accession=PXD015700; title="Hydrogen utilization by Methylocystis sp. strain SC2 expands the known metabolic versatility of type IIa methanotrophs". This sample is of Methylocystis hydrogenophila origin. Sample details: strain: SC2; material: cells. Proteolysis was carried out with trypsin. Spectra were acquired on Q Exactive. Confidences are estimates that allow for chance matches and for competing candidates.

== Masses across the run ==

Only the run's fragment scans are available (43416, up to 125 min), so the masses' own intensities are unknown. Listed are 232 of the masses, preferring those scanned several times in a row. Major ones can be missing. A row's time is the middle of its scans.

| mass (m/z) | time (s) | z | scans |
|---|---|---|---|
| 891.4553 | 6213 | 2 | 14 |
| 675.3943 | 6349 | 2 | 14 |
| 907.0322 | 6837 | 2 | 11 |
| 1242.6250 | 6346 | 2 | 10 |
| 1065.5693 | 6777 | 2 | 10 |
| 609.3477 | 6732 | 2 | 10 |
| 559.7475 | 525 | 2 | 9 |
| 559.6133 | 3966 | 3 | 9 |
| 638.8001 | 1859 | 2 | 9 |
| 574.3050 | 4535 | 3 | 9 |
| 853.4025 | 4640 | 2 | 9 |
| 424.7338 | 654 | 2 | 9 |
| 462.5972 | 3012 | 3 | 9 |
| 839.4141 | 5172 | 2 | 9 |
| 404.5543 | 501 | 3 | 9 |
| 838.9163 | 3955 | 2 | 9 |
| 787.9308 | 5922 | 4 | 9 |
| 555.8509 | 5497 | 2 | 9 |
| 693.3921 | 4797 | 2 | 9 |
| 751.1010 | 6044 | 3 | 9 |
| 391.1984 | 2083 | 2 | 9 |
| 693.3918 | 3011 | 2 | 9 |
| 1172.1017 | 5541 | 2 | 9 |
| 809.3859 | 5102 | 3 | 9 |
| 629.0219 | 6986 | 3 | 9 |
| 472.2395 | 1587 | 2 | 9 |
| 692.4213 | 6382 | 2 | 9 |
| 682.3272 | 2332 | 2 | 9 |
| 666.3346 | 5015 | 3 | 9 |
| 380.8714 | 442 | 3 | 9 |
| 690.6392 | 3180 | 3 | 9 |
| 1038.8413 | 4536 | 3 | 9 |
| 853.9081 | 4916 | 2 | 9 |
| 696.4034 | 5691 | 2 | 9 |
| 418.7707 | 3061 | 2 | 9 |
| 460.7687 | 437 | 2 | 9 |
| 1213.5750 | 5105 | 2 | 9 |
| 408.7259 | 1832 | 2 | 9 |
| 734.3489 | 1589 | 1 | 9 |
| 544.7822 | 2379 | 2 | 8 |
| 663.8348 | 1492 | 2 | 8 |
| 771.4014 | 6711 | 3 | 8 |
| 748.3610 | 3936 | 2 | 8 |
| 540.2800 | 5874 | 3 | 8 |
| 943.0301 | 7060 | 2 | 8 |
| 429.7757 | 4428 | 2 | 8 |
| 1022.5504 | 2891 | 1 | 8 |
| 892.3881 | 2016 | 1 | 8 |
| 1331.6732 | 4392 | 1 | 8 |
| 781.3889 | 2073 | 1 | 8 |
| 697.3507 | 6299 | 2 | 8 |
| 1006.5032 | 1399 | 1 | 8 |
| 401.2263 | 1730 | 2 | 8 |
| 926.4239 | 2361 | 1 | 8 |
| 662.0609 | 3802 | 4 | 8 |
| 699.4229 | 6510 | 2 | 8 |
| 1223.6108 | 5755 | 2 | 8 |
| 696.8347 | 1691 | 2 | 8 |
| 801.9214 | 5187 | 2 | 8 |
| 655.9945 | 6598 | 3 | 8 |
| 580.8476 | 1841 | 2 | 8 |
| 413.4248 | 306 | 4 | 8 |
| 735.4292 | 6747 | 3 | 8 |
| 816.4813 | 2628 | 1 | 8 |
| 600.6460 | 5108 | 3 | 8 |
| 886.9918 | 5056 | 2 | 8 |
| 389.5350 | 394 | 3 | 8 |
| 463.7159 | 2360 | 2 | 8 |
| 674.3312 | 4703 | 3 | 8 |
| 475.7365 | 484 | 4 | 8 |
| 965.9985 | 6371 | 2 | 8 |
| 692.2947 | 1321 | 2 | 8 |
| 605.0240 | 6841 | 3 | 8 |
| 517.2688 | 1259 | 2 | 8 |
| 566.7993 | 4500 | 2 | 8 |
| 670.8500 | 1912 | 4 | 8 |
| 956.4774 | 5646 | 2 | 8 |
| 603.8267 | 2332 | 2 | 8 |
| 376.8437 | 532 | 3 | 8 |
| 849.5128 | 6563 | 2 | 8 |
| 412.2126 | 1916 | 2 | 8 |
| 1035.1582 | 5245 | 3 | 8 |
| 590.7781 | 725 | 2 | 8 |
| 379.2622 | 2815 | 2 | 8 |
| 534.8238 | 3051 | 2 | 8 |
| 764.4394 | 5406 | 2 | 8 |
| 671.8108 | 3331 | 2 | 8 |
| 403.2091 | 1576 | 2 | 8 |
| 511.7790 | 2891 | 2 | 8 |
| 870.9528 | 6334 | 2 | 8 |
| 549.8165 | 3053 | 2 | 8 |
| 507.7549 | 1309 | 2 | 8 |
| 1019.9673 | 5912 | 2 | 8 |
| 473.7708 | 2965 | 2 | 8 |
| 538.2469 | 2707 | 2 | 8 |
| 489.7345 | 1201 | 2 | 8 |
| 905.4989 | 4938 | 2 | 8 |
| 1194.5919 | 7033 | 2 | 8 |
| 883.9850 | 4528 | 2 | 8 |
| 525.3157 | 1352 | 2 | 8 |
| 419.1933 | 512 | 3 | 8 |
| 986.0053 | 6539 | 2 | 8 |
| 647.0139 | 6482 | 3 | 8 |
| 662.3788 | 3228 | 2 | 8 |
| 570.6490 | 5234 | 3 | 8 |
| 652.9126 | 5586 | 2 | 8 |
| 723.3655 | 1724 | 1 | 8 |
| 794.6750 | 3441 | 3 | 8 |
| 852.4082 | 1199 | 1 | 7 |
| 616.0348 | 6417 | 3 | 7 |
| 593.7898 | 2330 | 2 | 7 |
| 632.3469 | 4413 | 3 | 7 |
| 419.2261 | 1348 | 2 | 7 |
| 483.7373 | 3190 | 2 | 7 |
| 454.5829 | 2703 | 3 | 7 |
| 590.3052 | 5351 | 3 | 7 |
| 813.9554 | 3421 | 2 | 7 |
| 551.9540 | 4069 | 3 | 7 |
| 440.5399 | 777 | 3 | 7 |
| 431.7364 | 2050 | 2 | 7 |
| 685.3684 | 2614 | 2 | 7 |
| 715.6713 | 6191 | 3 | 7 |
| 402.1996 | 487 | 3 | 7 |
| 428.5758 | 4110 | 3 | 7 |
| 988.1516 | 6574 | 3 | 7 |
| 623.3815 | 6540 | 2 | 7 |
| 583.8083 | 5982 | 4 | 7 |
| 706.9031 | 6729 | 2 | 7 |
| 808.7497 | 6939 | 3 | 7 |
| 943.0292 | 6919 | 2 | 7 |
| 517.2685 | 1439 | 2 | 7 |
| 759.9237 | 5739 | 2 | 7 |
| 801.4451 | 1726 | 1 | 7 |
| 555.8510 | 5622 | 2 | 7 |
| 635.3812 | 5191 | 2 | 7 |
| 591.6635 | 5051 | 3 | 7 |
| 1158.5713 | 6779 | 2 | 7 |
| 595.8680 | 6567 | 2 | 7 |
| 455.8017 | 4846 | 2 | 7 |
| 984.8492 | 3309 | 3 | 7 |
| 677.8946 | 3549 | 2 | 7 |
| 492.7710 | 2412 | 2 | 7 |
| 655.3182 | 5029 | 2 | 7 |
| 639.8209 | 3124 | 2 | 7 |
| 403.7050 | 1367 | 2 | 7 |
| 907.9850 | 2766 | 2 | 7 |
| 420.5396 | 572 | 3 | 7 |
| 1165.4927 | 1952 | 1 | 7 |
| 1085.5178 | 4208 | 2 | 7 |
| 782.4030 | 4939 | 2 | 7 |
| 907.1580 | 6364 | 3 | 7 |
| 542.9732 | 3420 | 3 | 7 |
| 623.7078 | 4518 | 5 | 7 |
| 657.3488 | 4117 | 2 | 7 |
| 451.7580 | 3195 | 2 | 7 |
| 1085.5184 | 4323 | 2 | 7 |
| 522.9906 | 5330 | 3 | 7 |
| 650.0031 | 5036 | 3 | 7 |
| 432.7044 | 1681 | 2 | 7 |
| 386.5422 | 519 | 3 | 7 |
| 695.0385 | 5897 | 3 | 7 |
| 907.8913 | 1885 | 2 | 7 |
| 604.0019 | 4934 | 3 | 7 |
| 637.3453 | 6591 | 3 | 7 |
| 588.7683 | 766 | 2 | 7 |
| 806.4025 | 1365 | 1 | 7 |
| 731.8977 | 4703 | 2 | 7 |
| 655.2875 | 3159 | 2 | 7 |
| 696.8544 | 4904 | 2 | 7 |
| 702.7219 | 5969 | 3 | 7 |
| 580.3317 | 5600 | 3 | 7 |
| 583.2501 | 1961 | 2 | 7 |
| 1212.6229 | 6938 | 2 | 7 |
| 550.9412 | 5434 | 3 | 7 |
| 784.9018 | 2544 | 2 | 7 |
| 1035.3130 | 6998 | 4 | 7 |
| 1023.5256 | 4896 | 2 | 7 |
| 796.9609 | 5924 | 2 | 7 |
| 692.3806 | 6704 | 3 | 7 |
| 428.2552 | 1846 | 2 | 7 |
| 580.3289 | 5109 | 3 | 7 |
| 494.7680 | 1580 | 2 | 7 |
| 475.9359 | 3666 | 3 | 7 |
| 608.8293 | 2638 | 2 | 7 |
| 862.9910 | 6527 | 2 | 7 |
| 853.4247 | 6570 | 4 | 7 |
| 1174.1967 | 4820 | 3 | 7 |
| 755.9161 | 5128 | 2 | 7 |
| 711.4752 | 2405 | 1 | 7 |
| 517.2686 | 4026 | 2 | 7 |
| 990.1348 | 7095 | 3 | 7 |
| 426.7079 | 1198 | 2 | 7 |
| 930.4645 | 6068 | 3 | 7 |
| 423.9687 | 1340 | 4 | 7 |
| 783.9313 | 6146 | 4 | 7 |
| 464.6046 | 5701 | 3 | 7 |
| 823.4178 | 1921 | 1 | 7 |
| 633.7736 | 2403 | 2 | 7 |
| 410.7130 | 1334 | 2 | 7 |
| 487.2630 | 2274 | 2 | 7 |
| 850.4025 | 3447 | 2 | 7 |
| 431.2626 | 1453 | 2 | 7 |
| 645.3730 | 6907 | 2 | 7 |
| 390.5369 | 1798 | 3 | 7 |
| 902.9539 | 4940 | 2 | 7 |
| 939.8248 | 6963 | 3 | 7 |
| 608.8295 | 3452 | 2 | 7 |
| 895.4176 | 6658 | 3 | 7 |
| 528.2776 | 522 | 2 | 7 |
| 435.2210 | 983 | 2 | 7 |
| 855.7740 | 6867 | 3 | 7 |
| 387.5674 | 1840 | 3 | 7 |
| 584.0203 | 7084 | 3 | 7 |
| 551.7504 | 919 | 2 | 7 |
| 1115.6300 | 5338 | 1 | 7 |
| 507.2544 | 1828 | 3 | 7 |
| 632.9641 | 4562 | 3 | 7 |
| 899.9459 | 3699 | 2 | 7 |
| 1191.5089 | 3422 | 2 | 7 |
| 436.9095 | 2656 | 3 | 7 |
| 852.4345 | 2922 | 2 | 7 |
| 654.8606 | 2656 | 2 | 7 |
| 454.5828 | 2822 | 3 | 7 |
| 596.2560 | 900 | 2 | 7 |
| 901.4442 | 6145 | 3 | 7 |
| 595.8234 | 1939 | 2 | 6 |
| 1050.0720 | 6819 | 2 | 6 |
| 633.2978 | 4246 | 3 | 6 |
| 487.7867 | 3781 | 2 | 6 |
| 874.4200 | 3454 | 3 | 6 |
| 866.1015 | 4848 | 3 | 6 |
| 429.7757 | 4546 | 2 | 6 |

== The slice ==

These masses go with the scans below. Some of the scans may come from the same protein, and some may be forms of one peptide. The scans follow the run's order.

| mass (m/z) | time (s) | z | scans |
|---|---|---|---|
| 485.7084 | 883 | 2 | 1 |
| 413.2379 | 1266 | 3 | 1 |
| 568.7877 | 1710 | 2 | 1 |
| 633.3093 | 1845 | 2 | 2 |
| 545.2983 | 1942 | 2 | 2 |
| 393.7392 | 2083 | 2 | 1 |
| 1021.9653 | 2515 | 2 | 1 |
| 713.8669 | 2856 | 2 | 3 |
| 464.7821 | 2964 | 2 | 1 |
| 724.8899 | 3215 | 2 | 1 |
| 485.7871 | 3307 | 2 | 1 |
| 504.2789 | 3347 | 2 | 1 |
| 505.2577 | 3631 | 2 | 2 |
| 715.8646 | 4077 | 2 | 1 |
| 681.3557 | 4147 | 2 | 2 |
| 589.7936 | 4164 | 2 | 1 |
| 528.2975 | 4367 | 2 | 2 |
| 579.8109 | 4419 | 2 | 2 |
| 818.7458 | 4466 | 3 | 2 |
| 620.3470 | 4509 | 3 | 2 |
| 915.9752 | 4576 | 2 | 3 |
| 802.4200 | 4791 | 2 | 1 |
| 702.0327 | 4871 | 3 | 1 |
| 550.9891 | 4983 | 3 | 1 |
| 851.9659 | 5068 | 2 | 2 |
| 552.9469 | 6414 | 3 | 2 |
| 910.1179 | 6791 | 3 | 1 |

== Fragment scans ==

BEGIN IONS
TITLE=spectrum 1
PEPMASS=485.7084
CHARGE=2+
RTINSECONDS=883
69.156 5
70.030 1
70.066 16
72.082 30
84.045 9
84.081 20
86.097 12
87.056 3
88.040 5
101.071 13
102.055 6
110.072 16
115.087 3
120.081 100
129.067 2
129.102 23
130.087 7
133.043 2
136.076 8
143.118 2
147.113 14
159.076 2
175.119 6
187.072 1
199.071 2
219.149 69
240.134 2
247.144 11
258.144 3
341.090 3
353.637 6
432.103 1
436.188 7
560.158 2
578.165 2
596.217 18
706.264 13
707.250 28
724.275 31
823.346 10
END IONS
Candidate peptides:
1) FVQC(+57.02)C(+57.02)EK (prob. 99%)
Protein: HPr family phosphocarrier protein (F7D13_11260, A0ABX6EJQ5, Methylocystis rosea)
Peak labels:
mz,ion
72.082,imm V
84.045,imm E-H2O
84.081,imm K-NH3
101.071,imm Q
102.055,imm E
120.081,imm F
129.102,y1-H2O
130.087,y1-NH3
133.043,imm C(cam)
147.113,y1
219.149,a2
247.144,b2
258.144,y2-H2O
353.637,y5-H2O 2+
436.188,y3
596.217,y4
706.264,y5-H2O
707.250,y5-NH3
724.275,y5
823.346,y6

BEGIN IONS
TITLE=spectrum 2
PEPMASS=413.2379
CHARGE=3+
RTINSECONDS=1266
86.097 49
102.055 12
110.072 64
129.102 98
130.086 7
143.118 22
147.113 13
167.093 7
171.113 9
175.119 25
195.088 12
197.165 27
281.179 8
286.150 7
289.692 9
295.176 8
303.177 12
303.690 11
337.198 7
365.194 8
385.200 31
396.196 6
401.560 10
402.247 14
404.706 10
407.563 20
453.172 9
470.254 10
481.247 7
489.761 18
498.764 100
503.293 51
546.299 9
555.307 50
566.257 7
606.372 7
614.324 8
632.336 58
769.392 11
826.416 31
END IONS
Candidate peptides: unknown

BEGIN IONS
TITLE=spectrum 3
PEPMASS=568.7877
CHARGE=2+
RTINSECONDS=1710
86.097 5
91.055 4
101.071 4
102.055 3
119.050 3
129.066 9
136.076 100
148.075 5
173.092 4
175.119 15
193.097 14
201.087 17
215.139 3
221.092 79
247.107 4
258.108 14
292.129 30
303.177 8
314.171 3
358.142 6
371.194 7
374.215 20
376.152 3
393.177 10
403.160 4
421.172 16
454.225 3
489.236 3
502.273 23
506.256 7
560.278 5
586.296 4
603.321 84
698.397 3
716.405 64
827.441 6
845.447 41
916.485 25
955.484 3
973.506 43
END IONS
Candidate peptides:
1) YGAELTQAQR (prob. 99%)
Protein: FHA domain-containing protein (EHO51_14955, A0A3G8M7Q0, Methylocystis rosea)
Peak labels:
mz,ion
86.097,imm L/I
101.071,imm Q
102.055,imm E
129.066,int(GA)
136.076,imm Y
173.092,int(AE-CO)
175.119,y1
193.097,a2
201.087,int(AE)
215.139,int(LT)
221.092,b2
258.108,int(GAE)
292.129,b3
303.177,y2
314.171,int(AEL)
371.194,int(GAEL)
374.215,y3
393.177,a4
403.160,b4-H2O
421.172,b4
502.273,y4
560.278,precursor-NH3 2+
586.296,y5-NH3
603.321,y5
698.397,y6-H2O
716.405,y6
827.441,y7-H2O
845.447,y7
916.485,y8
973.506,y9

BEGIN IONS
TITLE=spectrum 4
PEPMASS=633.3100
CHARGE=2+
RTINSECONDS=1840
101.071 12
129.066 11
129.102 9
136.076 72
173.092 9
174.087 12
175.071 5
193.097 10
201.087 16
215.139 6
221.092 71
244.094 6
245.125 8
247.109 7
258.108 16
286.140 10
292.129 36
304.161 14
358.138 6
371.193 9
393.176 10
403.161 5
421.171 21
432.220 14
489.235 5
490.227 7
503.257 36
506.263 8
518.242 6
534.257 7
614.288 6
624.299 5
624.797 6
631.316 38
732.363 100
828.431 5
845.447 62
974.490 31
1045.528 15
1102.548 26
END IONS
Compared with scan 3, this peptide measures about 129.04 Da heavier. Shared peaks include that scan's b2, b3 and b4. Moved by the same mass: that scan's y1 to 304.161 (y2 here), y2 to 432.220 (y3 here), y3 to 503.257 (y4 here), y4 to 631.316 (y5 here), y5 to 732.363 (y6 here).
Candidate peptides:
1) YGAELTQAQRE (prob. 99%)
Protein: FHA domain-containing protein (EHO51_14955, A0A3G8M7Q0, Methylocystis rosea)
Peak labels:
mz,ion
101.071,imm Q
129.066,int(GA)
136.076,imm Y
173.092,int(AE-CO)
193.097,a2
201.087,int(AE)
215.139,int(LT)
221.092,b2
258.108,int(GAE)
292.129,b3
304.161,y2
371.193,int(GAEL)
393.176,a4
403.161,b4-H2O
421.171,b4
432.220,y3
503.257,y4
506.263,a5
534.257,b5
614.288,y5-NH3
624.299,precursor-H2O 2+
624.797,precursor-NH3 2+
631.316,y5
732.363,y6
845.447,y7
974.490,y8
1045.528,y9
1102.548,y10

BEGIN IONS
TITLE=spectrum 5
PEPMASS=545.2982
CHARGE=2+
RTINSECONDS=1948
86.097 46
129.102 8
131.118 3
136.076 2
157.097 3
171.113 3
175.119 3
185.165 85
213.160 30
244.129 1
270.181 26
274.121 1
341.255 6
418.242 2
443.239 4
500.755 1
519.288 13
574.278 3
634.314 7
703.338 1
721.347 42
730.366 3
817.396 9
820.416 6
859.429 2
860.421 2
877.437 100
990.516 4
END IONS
Candidate peptides:
1) VIGVSDTAATR (prob. 99%)
Protein: FHA domain-containing protein (EHO51_14955, A0A3G8M7Q0, Methylocystis rosea)
Peak labels:
mz,ion
86.097,imm L/I
129.102,int(GV-CO)
157.097,int(GV)
171.113,int(IG)
175.119,y1
185.165,a2
213.160,b2
244.129,int(GVS)
270.181,b3
418.242,y4
519.288,y5
634.314,y6
703.338,y7-H2O
721.347,y7
820.416,y8
859.429,y9-H2O
877.437,y9
990.516,y10
Likely interfering peptide: LC(+57.02)SGVMPGGGR, 2+, precursor 545.76. Ions: b2 274.121, y5 443.239, y6 574.278, y8 730.366, y9 817.396

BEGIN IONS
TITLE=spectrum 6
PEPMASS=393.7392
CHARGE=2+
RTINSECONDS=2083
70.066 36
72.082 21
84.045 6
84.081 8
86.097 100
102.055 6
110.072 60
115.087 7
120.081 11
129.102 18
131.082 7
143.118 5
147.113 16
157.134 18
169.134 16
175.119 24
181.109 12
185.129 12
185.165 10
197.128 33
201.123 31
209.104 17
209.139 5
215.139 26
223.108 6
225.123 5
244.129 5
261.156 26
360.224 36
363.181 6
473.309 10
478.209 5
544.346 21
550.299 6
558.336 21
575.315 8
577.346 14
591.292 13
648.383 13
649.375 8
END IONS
Candidate peptides:
1) ELAIVNK (prob. 90%)
Protein: HPr family phosphocarrier protein (F7D13_11260, A0ABX6EJQ5, Methylocystis rosea)
Peak labels:
mz,ion
72.082,imm V
84.045,imm E-H2O
84.081,imm K-NH3
86.097,imm L/I
102.055,a1
129.102,y1-H2O
147.113,y1
215.139,a2
225.123,b2-H2O
244.129,y2-NH3
261.156,y2
360.224,y3
473.309,y4
544.346,y5

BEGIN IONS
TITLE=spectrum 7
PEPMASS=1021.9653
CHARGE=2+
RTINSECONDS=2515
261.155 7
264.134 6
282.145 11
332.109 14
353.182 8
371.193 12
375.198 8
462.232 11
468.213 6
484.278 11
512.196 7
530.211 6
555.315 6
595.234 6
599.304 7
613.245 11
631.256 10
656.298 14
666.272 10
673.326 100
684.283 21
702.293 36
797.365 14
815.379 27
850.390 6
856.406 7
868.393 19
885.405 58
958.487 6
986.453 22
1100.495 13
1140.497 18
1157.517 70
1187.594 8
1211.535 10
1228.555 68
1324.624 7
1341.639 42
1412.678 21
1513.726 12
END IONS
Candidate peptides:
1) TDDPTTALAGNTPDPNSNNK (prob. 99%)
Protein: a variant or close relative of FHA domain-containing protein (EHO51_14955, A0A3G8M7Q0, Methylocystis rosea)
Peak labels:
mz,ion
261.155,y2
332.109,b3
371.193,int(PTTA)
375.198,y3
462.232,y4
484.278,int(PTTAL)
512.196,b5-H2O
530.211,b5
555.315,int(PTTALA)
613.245,b6-H2O
631.256,b6
656.298,y6-NH3
673.326,y6
684.283,b7-H2O
702.293,b7
797.365,b8-H2O
815.379,b8
885.405,y8
986.453,y9
1100.495,y10
1157.517,y11
1211.535,y12-NH3
1228.555,y12
1324.624,y13-NH3
1341.639,y13
1412.678,y14
1513.726,y15

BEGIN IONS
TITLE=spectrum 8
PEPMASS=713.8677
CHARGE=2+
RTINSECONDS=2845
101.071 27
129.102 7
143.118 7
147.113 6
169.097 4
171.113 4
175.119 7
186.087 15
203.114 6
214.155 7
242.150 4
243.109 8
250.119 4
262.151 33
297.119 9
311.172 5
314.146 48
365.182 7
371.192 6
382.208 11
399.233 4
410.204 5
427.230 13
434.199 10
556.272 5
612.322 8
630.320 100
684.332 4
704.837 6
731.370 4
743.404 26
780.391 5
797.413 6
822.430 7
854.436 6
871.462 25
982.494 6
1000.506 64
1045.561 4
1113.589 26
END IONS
Candidate peptides:
1) ANQIEQLPVGDSR (prob. 99%)
Protein: FHA domain-containing protein (EHO51_14955, A0A3G8M7Q0, Methylocystis rosea)
Peak labels:
mz,ion
101.071,imm Q
175.119,y1
186.087,b2
214.155,int(QI-CO)
242.150,int(QI)
243.109,int(NQ)
262.151,y2
297.119,b3-NH3
314.146,b3
371.192,int(QIE)
399.233,a4
410.204,b4-NH3
427.230,b4
434.199,y4
556.272,b5
630.320,y6
684.332,b6
743.404,y7
780.391,b7-NH3
797.413,b7
854.436,y8-NH3
871.462,y8
982.494,y9-H2O
1000.506,y9
1113.589,y10

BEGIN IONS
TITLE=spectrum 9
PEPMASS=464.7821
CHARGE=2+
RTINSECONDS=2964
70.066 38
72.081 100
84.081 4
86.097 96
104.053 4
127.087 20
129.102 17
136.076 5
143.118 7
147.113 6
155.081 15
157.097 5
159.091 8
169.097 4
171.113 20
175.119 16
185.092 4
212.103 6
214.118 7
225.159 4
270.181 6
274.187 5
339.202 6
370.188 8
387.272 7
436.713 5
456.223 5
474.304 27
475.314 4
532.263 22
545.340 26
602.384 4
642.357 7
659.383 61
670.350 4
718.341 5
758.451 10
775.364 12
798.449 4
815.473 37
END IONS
Candidate peptides:
1) LGVNASLVR (prob. 99%)
Protein: FHA domain-containing protein (EHO51_14955, A0A3G8M7Q0, Methylocystis rosea)
Peak labels:
mz,ion
72.081,imm V
86.097,imm L/I
129.102,int(GV-CO)
143.118,a2
157.097,int(GV)
171.113,b2
175.119,y1
214.118,int(VN)
270.181,b3
274.187,y2
387.272,y3
474.304,y4
545.340,y5
642.357,y6-NH3
659.383,y6
758.451,y7
798.449,y8-NH3
815.473,y8
Likely interfering peptide: GPGWGGGWR, 2+, precursor 465.22. Ions: b2 155.081, b3 212.103, y5 532.263, y6 718.341, y7 775.364

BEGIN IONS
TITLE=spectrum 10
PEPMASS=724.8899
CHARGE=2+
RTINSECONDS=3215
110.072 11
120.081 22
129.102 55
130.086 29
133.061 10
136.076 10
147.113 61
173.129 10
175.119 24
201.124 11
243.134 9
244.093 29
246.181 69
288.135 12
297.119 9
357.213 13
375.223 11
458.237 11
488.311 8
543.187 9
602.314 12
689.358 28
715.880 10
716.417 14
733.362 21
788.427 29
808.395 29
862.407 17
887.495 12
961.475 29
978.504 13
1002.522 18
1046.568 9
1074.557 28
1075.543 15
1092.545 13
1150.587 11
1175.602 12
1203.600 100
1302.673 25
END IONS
Candidate peptides:
1) ASFVGRN(+0.98)EVLEVK (prob. 98%)
Protein: FHA domain-containing protein (EHO51_14955, A0A3G8M7Q0, Methylocystis rosea)
Peak labels:
mz,ion
120.081,imm F
129.102,y1-H2O
130.086,y1-NH3
147.113,y1
243.134,int(LE)
246.181,y2
288.135,b3-H2O
357.213,y3-H2O
375.223,y3
488.311,y4
715.880,precursor-H2O 2+
716.417,y6
733.362,b7
862.407,b8
961.475,b9
1046.568,a10
1074.557,b10
1175.602,a11
1203.600,b11
1302.673,b12

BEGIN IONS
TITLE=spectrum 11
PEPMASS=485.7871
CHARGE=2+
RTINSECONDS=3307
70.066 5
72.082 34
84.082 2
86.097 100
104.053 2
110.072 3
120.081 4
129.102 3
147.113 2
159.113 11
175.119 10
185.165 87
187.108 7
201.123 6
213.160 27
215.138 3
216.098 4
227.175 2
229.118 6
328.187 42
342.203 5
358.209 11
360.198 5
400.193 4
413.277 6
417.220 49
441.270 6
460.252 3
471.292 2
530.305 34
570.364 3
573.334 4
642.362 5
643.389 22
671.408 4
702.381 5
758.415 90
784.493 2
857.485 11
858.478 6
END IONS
Candidate peptides:
1) LVDLIGGQR (prob. 99%)
Protein: Signal peptide peptidase SppA (sppA, A0ABX6EKL0, Methylocystis rosea)
Peak labels:
mz,ion
72.082,imm V
86.097,imm L/I
175.119,y1
185.165,a2
201.123,int(DL-CO)
213.160,b2
227.175,int(LI)
229.118,int(DL)
328.187,b3
342.203,int(DLI)
360.198,y3
400.193,y4-NH3
413.277,a4
417.220,y4
441.270,b4
530.305,y5
643.389,y6
758.415,y7
857.485,y8

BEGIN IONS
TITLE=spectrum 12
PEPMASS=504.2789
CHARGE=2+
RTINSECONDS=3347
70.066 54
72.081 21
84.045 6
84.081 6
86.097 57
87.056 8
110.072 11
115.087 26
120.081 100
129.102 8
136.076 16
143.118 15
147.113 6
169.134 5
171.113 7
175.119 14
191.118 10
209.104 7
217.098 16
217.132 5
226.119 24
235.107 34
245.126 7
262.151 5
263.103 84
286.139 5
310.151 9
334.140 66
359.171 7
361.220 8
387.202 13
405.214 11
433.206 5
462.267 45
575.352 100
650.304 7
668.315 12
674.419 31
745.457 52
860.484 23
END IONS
Candidate peptides:
1) FDAVITVSR (prob. 99%)
Protein: HPr family phosphocarrier protein (F7D13_11260, A0ABX6EJQ5, Methylocystis rosea)
Peak labels:
mz,ion
72.081,imm V
86.097,imm L/I
120.081,imm F
143.118,int(AV-CO)
171.113,int(AV)
175.119,y1
235.107,a2
245.126,y2-NH3
262.151,y2
263.103,b2
286.139,int(DAV)
334.140,b3
361.220,y3
405.214,a4
433.206,b4
462.267,y4
575.352,y5
674.419,y6
745.457,y7
860.484,y8

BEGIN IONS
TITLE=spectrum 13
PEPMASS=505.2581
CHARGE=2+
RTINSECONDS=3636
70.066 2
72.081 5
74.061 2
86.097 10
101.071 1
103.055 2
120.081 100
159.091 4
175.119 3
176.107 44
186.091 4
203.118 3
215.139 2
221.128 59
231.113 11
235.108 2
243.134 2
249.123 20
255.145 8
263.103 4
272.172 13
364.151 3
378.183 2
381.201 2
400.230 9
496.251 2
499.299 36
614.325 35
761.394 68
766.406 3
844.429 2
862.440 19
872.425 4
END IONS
Candidate peptides:
1) FTFDVQPR (prob. 99%)
Protein: FHA domain-containing protein (EHO51_14955, A0A3G8M7Q0, Methylocystis rosea)
Peak labels:
mz,ion
70.066,imm P
72.081,imm V
74.061,imm T
101.071,imm Q
120.081,imm F
175.119,y1
221.128,a2
231.113,b2-H2O
235.108,int(FD-CO)
249.123,b2
255.145,y2-NH3
263.103,int(FD)
272.172,y2
364.151,int(TFD)
378.183,b3-H2O
381.201,y6 2+
400.230,y3
496.251,precursor-H2O 2+
499.299,y4
614.325,y5
761.394,y6
844.429,y7-H2O
862.440,y7

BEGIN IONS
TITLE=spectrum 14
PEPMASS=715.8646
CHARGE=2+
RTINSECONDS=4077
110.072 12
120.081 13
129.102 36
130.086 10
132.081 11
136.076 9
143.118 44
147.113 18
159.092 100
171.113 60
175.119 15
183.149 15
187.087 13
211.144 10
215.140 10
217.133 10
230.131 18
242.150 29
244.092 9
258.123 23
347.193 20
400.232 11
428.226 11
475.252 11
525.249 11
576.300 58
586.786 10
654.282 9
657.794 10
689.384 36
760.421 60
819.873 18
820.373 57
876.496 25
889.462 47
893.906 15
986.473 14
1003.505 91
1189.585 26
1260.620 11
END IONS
Candidate peptides:
1) GLAWNEAITQAEK (prob. 99%)
Protein: ATP-binding protein (EHO51_19395, A0A3G8MAR5, Methylocystis rosea)
Peak labels:
mz,ion
129.102,y1-H2O
130.086,y1-NH3
143.118,a2
147.113,y1
159.092,imm W
171.113,b2
215.140,int(IT)
230.131,int(AW-CO)
242.150,b3
244.092,int(NE)
258.123,int(AW)
347.193,y3
400.232,a4
428.226,b4
475.252,y4
525.249,b5-NH3
576.300,y5
586.786,y10-NH3 2+
654.282,b6-NH3
689.384,y6
760.421,y7
889.462,y8
986.473,y9-NH3
1003.505,y9
1189.585,y10
1260.620,y11

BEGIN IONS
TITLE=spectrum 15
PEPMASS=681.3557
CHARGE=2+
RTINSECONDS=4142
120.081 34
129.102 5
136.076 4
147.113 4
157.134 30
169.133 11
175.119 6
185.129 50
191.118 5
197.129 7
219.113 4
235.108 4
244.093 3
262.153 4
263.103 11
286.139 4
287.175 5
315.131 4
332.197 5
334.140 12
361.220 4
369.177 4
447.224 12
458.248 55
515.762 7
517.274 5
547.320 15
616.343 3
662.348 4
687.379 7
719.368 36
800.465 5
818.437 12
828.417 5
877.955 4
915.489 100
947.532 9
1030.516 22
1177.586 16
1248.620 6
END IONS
Candidate peptides:
1) IAFDPVGDSVVSR (prob. 99%)
Protein: FHA domain-containing protein (EHO51_14955, A0A3G8M7Q0, Methylocystis rosea)
Peak labels:
mz,ion
120.081,imm F
157.134,a2
169.133,int(PV-CO)
175.119,y1
185.129,b2
191.118,int(AF-CO)
197.129,int(PV)
219.113,int(AF)
235.108,int(FD-CO)
262.153,y2
263.103,int(FD)
332.197,b3
334.140,int(AFD)
361.220,y3
369.177,int(DPVG)
447.224,b4
458.248,y9 2+
515.762,y10 2+
547.320,y5
662.348,y6
719.368,y7
818.437,y8
915.489,y9
1030.516,y10
1177.586,y11
1248.620,y12

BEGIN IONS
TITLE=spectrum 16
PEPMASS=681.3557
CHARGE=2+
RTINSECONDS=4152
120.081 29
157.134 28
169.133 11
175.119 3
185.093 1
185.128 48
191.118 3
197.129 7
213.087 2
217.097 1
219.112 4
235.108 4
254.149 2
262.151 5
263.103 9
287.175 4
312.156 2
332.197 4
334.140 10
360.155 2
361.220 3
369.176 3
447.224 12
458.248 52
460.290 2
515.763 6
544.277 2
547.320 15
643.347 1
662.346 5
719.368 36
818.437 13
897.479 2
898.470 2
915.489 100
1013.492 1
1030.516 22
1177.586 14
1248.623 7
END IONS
Same precursor as scan 15 and at about the same time. The peaks in common include scan 15's y7, y8, y9, y9 2+, y10, y10 2+, y11 and y12.
Candidate peptides:
1) IAFDPVGDSVVSR (prob. 99%)
Protein: FHA domain-containing protein (EHO51_14955, A0A3G8M7Q0, Methylocystis rosea)
Peak labels:
mz,ion
120.081,imm F
157.134,a2
169.133,int(PV-CO)
175.119,y1
185.093,int(DP-CO)
185.128,b2
191.118,int(AF-CO)
197.129,int(PV)
213.087,int(DP)
219.112,int(AF)
235.108,int(FD-CO)
254.149,int(PVG)
262.151,y2
263.103,int(FD)
312.156,int(DPV)
332.197,b3
334.140,int(AFD)
360.155,int(FDP)
361.220,y3
369.176,int(DPVG)
447.224,b4
458.248,y9 2+
460.290,y4
515.763,y10 2+
544.277,b5
547.320,y5
643.347,b6
662.346,y6
719.368,y7
818.437,y8
897.479,y9-H2O
898.470,y9-NH3
915.489,y9
1013.492,y10-NH3
1030.516,y10
1177.586,y11
1248.623,y12

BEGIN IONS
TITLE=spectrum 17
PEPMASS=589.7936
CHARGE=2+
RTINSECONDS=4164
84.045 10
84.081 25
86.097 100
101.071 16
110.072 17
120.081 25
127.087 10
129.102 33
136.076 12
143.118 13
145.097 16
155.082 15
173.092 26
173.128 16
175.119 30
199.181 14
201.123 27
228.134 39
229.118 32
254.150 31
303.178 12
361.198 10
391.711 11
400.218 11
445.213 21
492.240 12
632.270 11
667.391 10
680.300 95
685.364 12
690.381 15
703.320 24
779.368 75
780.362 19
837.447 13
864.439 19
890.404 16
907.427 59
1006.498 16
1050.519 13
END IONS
Candidate peptides:
1) ATVQVGMMWR (prob. 99%)
Protein: FHA domain-containing protein (EHO51_14955, A0A3G8M7Q0, Methylocystis rosea)
Peak labels:
mz,ion
84.045,imm Q-NH3
101.071,imm Q
145.097,a2
155.082,b2-H2O
173.092,b2
173.128,int(TV-CO)
175.119,y1
201.123,int(TV)
228.134,int(VQ)
254.150,b3-H2O
361.198,y2
400.218,b4
492.240,y3
680.300,y5
779.368,y6
890.404,y7-NH3
907.427,y7
1006.498,y8

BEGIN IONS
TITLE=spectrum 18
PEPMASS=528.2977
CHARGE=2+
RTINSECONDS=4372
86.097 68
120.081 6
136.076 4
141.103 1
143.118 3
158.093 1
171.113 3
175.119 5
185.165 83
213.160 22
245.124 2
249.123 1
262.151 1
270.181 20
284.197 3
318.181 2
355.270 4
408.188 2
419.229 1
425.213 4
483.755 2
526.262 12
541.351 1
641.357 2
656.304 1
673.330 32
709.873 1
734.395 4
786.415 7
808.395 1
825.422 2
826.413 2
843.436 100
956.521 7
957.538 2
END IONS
Candidate peptides:
1) VIGLFTYSR (prob. 99%)
Protein: FHA domain-containing protein (EHO51_14955, A0A3G8M7Q0, Methylocystis rosea)
Peak labels:
mz,ion
86.097,imm L/I
120.081,imm F
136.076,imm Y
143.118,int(IG-CO)
158.093,y1-NH3
171.113,int(IG)
175.119,y1
185.165,a2
213.160,b2
245.124,y2-NH3
249.123,int(FT)
262.151,y2
270.181,b3
284.197,int(IGL)
318.181,int(GLF)
408.188,y3-NH3
419.229,int(GLFT)
425.213,y3
526.262,y4
656.304,y5-NH3
673.330,y5
786.415,y6
825.422,y7-H2O
826.413,y7-NH3
843.436,y7
956.521,y8

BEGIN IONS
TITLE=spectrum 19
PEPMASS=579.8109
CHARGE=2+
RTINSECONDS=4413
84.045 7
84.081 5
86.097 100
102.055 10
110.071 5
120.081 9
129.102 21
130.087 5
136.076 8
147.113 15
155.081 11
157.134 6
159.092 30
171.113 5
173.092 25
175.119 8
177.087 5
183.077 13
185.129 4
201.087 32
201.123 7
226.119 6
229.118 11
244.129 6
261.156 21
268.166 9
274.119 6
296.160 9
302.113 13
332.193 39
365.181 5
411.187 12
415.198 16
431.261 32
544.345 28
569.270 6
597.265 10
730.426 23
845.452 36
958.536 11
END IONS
Candidate peptides:
1) EAIDWLVANK (prob. 99%)
Protein: Signal peptide peptidase SppA (sppA, A0ABX6EKL0, Methylocystis rosea)
Peak labels:
mz,ion
84.045,imm E-H2O
84.081,imm K-NH3
86.097,imm L/I
102.055,a1
129.102,y1-H2O
130.087,y1-NH3
147.113,y1
157.134,int(AI-CO)
159.092,imm W
171.113,int(VA)
173.092,a2
183.077,b2-H2O
185.129,int(AI)
201.087,b2
201.123,int(ID-CO)
229.118,int(ID)
244.129,y2-NH3
261.156,y2
274.119,int(DW-CO)
296.160,b3-H2O
302.113,int(DW)
332.193,y3
411.187,b4-H2O
415.198,int(IDW)
431.261,y4
544.345,y5
597.265,b5-H2O
730.426,y6
845.452,y7
958.536,y8

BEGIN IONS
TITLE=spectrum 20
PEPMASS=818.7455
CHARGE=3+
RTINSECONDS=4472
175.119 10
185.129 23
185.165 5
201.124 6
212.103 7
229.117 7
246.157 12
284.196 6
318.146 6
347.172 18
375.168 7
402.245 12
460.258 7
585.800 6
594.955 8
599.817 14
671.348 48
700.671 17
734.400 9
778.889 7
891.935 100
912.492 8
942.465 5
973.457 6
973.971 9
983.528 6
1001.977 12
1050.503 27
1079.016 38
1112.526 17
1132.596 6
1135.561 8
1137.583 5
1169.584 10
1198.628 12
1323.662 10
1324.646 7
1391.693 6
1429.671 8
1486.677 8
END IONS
Candidate peptides:
1) IAIGPGYPEGTIDLDRDPGDNIR (prob. 99%)
Protein: Fructose-1,6-bisphosphatase (glpX, A0ABX6ED38, Methylocystis rosea)
Peak labels:
mz,ion
175.119,y1
185.129,b2
201.124,int(ID-CO)
212.103,int(GPG)
229.117,int(ID)
318.146,int(PGY)
375.168,int(GPGY)
402.245,y3
585.800,y10 2+
671.348,y6
778.889,y14 2+
891.935,y16 2+
942.465,y8
973.457,y17 2+
1001.977,y18 2+
1050.503,y19 2+
1079.016,y20 2+
1135.561,y21 2+

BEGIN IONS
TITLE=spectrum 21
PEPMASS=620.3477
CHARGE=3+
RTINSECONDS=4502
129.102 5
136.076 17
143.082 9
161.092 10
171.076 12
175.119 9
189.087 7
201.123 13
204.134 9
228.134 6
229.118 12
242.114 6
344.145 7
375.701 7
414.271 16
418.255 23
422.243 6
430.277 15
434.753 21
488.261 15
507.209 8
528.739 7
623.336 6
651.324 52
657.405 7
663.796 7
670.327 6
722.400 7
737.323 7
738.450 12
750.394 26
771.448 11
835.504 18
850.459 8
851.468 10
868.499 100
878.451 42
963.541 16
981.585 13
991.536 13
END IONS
Candidate peptides:
1) RYPAYVQLPNNLGVVR (prob. 99%)
Protein: FHA domain-containing protein (EHO51_14955, A0A3G8M7Q0, Methylocystis rosea)
Peak labels:
mz,ion
136.076,imm Y
175.119,y1
228.134,int(VQ)
375.701,b6 2+
430.277,y4
434.753,y8 2+
488.261,b4
651.324,b5
657.405,y6
722.400,a6
750.394,b6
771.448,y7
850.459,a7
851.468,y8-NH3
868.499,y8
878.451,b7
963.541,a8
981.585,y9
991.536,b8

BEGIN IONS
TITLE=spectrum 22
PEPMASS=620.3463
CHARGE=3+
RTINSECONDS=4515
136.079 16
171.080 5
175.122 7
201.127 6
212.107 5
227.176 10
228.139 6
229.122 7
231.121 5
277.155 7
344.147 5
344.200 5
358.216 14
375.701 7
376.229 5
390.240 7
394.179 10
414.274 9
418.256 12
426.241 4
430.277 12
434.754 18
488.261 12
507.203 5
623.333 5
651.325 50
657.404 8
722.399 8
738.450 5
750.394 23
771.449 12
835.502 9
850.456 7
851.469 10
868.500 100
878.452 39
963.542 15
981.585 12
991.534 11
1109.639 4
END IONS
Same precursor as scan 21 and at about the same time. Recurring here: scan 21's b7, b8, y4, y6, y7, y8, y8 2+ and y9.
Candidate peptides:
1) RYPAYVQLPNNLGVVR (prob. 99%)
Protein: FHA domain-containing protein (EHO51_14955, A0A3G8M7Q0, Methylocystis rosea)
Peak labels:
mz,ion
375.701,b6 2+
426.241,y8-NH3 2+
430.277,y4
434.754,y8 2+
488.261,b4
623.333,a5
651.325,b5
657.404,y6
722.399,a6
750.394,b6
771.449,y7
850.456,a7
851.469,y8-NH3
868.500,y8
878.452,b7
963.542,a8
981.585,y9
991.534,b8
1109.639,y10

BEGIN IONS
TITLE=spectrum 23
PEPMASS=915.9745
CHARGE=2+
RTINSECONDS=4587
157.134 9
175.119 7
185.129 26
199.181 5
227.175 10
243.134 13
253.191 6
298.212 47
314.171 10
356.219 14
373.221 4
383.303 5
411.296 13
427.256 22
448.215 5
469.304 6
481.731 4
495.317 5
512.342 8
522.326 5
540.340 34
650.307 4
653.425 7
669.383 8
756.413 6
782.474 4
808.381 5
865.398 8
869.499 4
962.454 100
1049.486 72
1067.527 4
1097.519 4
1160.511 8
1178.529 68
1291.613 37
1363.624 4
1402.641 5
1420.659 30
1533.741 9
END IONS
Candidate peptides:
1) ALLLEIESPGGTTTGSER (prob. 99%)
Protein: Signal peptide peptidase SppA (sppA, A0ABX6EKL0, Methylocystis rosea)
Peak labels:
mz,ion
157.134,a2
175.119,y1
185.129,b2
199.181,int(LL-CO)
227.175,int(LL)
243.134,int(LE)
298.212,b3
356.219,int(LLE)
383.303,a4
411.296,b4
448.215,y4
469.304,int(LLLE)
481.731,y10 2+
512.342,a5
522.326,b5-H2O
540.340,b5
650.307,y6
653.425,b6
782.474,b7
808.381,y8
865.398,y9
869.499,b8
962.454,y10
1049.486,y11
1160.511,y12-H2O
1178.529,y12
1291.613,y13
1402.641,y14-H2O
1420.659,y14
1533.741,y15

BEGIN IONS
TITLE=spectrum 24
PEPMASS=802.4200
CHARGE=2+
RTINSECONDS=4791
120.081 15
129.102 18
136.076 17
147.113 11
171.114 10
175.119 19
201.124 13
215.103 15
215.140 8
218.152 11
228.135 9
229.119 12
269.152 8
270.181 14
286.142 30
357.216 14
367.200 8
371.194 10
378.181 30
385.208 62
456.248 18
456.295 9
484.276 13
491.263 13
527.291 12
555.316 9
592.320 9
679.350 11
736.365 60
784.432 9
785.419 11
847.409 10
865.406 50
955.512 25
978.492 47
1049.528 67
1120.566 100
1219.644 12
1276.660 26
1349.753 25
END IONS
Candidate peptides:
1) VDLGVAALEGSTLC(+57.02)AK (prob. 99%)
Protein: Fructose-1,6-bisphosphatase (glpX, A0ABX6ED38, Methylocystis rosea)
Peak labels:
mz,ion
129.102,y1-H2O
147.113,y1
171.114,int(LG)
201.124,y2-NH3
215.103,b2
215.140,int(TL)
218.152,y2
228.135,int(GVA)
229.119,int(DL)
270.181,int(LGV)
286.142,int(DLG)
357.216,a4
367.200,b4-H2O
371.194,int(ALEG)
378.181,y3
385.208,b4
484.276,b5
491.263,y4
555.316,b6
592.320,y5
679.350,y6
736.365,y7
847.409,y8-H2O
865.406,y8
978.492,y9
1049.528,y10
1120.566,y11
1219.644,y12
1276.660,y13

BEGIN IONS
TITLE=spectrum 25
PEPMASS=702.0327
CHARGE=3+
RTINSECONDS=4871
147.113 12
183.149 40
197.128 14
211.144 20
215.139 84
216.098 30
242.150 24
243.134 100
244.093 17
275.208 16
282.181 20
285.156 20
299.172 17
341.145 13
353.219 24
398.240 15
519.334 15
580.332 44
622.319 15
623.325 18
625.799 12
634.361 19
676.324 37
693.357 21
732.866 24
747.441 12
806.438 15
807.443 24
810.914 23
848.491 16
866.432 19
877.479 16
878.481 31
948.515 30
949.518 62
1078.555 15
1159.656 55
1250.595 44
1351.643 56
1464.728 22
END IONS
Candidate peptides:
1) LELQGVITGDDDTIDMIKK (prob. 99%)
Protein: Signal peptide peptidase SppA (sppA, A0ABX6EKL0, Methylocystis rosea)
Peak labels:
mz,ion
147.113,y1
215.139,a2
242.150,int(LQ)
243.134,b2
275.208,y2
285.156,int(QGV)
299.172,int(LQG)
398.240,int(LQGV)
519.334,y4
625.799,y11 2+
634.361,y5
676.324,y12 2+
732.866,y13 2+
747.441,y6
810.914,y15 2+
848.491,y7
866.432,y16-NH3 2+
1078.555,y9
1250.595,y11
1351.643,y12
1464.728,y13
Likely interfering peptide: NEPIAALAGEAFAK, 2+, precursor 701.37. Ions: b2 244.093, b3 341.145, y6 622.319, y7 693.357, y8 806.438, y9 877.479, y10 948.515

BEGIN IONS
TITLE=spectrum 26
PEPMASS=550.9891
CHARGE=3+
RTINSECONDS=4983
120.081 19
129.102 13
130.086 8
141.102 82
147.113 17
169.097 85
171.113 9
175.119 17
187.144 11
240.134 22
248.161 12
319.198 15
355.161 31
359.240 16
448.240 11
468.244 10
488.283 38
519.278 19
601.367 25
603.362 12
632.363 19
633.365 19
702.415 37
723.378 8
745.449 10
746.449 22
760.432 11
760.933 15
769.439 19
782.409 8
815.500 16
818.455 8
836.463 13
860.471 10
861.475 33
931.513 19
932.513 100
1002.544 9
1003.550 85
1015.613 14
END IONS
Candidate peptides:
1) LGTINHSLLTLEALR (prob. 99%)
Protein: ATP-dependent dethiobiotin synthetase BioD (bioD, A0A3G8M0W1, Methylocystis rosea)
Peak labels:
mz,ion
171.113,b2
175.119,y1
359.240,y3
488.283,y4
601.367,y5
702.415,y6
723.378,b7
760.432,y14-H2O 2+
760.933,y14-NH3 2+
769.439,y14 2+
815.500,y7
818.455,b8-H2O
836.463,b8
932.513,b9-NH3
1015.613,y9

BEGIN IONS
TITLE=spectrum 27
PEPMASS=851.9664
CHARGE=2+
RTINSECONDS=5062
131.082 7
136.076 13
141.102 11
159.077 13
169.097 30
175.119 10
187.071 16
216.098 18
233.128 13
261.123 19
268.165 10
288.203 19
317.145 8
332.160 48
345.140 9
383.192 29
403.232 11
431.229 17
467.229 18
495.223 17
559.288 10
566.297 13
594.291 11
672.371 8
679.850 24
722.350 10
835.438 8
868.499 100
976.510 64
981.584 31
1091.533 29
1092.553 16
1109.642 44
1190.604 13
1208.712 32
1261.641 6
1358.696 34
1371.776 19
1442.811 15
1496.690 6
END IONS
Compared with scan 22, this peptide measures about 156.10 Da lighter. Shared peaks include scan 22's y8, y9 and y10. Shifted by that mass: that scan's b4 to 332.160 (b3 here), b5 to 495.223 (b4 here), b6 to 594.291 (b5 here), b7 to 722.350 (b6 here), b8 to 835.438 (b7 here).
Candidate peptides:
1) YPAYVQLPNNLGVVR (prob. 99%)
Protein: FHA domain-containing protein (EHO51_14955, A0A3G8M7Q0, Methylocystis rosea)
Peak labels:
mz,ion
136.076,imm Y
141.102,int(PA-CO)
169.097,int(PA)
175.119,y1
233.128,a2
261.123,b2
332.160,b3
431.229,int(PAYV)
467.229,a4
495.223,b4
559.288,int(PAYVQ)
566.297,a5
594.291,b5
672.371,int(PAYVQL)
722.350,b6
835.438,b7
868.499,y8
981.584,y9
1109.642,y10
1208.712,y11
1371.776,y12
1442.811,y13
Likely interfering peptide: SAGEPAVDPLTFDDLR, 2+, precursor 851.92. Ions: b2 159.077, b3 216.098, y2 288.203, b4 345.140, y3 403.232, y8 976.510, y9 1091.533, y10 1190.604, y11 1261.641, y12 1358.696

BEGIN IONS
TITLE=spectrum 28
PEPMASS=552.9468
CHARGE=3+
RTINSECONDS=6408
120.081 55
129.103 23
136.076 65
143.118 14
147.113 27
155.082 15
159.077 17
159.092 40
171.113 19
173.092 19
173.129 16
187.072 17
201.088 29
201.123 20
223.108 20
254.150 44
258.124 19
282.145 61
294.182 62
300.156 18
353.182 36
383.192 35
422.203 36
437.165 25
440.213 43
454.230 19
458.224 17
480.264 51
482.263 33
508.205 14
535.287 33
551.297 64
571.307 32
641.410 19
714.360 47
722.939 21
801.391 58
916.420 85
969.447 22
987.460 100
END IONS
Candidate peptides: unassigned

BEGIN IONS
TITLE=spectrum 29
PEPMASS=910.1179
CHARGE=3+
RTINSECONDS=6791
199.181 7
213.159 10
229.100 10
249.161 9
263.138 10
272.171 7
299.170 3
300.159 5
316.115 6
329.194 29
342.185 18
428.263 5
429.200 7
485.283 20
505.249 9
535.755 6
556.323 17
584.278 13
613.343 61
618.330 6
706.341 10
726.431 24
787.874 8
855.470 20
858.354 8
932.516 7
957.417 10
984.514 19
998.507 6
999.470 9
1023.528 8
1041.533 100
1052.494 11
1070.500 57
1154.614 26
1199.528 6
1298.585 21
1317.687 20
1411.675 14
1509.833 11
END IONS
Candidate peptides:
1) IVIGEGDEDAAPMLYIGEEIGAGVGPR (prob. 99%)
Protein: Fructose-1,6-bisphosphatase (glpX, A0ABX6ED38, Methylocystis rosea)
Peak labels:
mz,ion
213.159,b2
229.100,int(PM)
272.171,y2
299.170,int(IGAG)
300.159,int(IGE)
316.115,int(EDA)
329.194,y3
342.185,int(PML)
428.263,y4
429.200,int(IGEE)
485.283,y5
505.249,int(PMLY)
556.323,y6
613.343,y7
618.330,int(PMLYI)
726.431,y8
855.470,y9
984.514,y10
999.470,b10
1023.528,y11-H2O
1041.533,y11
1052.494,b11-H2O
1070.500,b11
1154.614,y12
1298.585,b13
1317.687,y13
1411.675,b14

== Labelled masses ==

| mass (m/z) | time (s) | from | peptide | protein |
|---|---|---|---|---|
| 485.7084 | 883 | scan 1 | FVQC(+57.02)C(+57.02)EK | HPr family phosphocarrier protein (A0ABX6EJQ5) |
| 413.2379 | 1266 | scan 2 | unknown | - |
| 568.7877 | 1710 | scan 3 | YGAELTQAQR | FHA domain-containing protein (A0A3G8M7Q0) |
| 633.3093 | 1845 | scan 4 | YGAELTQAQRE | FHA domain-containing protein (A0A3G8M7Q0) |
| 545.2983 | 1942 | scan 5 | VIGVSDTAATR | FHA domain-containing protein (A0A3G8M7Q0) |
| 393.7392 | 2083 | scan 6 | ELAIVNK | HPr family phosphocarrier protein (A0ABX6EJQ5) |
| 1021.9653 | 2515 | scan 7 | TDDPTTALAGNTPDPNSNNK | a variant or close relative of FHA domain-containing protein (A0A3G8M7Q0) |
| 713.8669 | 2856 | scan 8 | ANQIEQLPVGDSR | FHA domain-containing protein (A0A3G8M7Q0) |
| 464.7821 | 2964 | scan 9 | LGVNASLVR | FHA domain-containing protein (A0A3G8M7Q0) |
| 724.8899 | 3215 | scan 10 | ASFVGRN(+0.98)EVLEVK | FHA domain-containing protein (A0A3G8M7Q0) |
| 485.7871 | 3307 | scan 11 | LVDLIGGQR | sppA |
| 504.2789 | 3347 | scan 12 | FDAVITVSR | HPr family phosphocarrier protein (A0ABX6EJQ5) |
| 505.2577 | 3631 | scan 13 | FTFDVQPR | FHA domain-containing protein (A0A3G8M7Q0) |
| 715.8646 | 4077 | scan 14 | GLAWNEAITQAEK | ATP-binding protein (A0A3G8MAR5) |
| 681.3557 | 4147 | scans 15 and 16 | IAFDPVGDSVVSR | FHA domain-containing protein (A0A3G8M7Q0) |
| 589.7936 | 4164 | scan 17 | ATVQVGMMWR | FHA domain-containing protein (A0A3G8M7Q0) |
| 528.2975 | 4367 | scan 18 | VIGLFTYSR | FHA domain-containing protein (A0A3G8M7Q0) |
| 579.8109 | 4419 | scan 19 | EAIDWLVANK | sppA |
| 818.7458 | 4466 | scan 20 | IAIGPGYPEGTIDLDRDPGDNIR | glpX |
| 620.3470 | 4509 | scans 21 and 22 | RYPAYVQLPNNLGVVR | FHA domain-containing protein (A0A3G8M7Q0) |
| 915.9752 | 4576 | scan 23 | ALLLEIESPGGTTTGSER | sppA |
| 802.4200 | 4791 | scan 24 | VDLGVAALEGSTLC(+57.02)AK | glpX |
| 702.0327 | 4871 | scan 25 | LELQGVITGDDDTIDMIKK | sppA |
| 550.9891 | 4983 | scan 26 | LGTINHSLLTLEALR | bioD |
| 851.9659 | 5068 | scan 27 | YPAYVQLPNNLGVVR | FHA domain-containing protein (A0A3G8M7Q0) |
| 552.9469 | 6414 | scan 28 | unknown | - |
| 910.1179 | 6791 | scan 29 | IVIGEGDEDAAPMLYIGEEIGAGVGPR | glpX |

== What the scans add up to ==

- Scans 1, 6 and 12: 3 peptides of HPr family phosphocarrier protein (F7D13_11260, A0ABX6EJQ5, Methylocystis rosea). These scans cover residues 21-27 and 38-53 of its 105 residues.
- Scans 3, 4, 5, 7, 8, 9, 10, 13, 15, 16, 17, 18, 21, 22 and 27: 13 peptides of FHA domain-containing protein (EHO51_14955, A0A3G8M7Q0, Methylocystis rosea) or of its close relatives.
- Scans 11, 19, 23 and 25: 4 peptides of Signal peptide peptidase SppA (sppA, A0ABX6EKL0, Methylocystis rosea). These scans cover residues 56-74, 83-100 and 238-256 of its 323 residues.
- Scans 20, 24 and 29: 3 peptides of Fructose-1,6-bisphosphatase (glpX, A0ABX6ED38, Methylocystis rosea). These scans cover residues 64-106 and 134-156 of its 329 residues.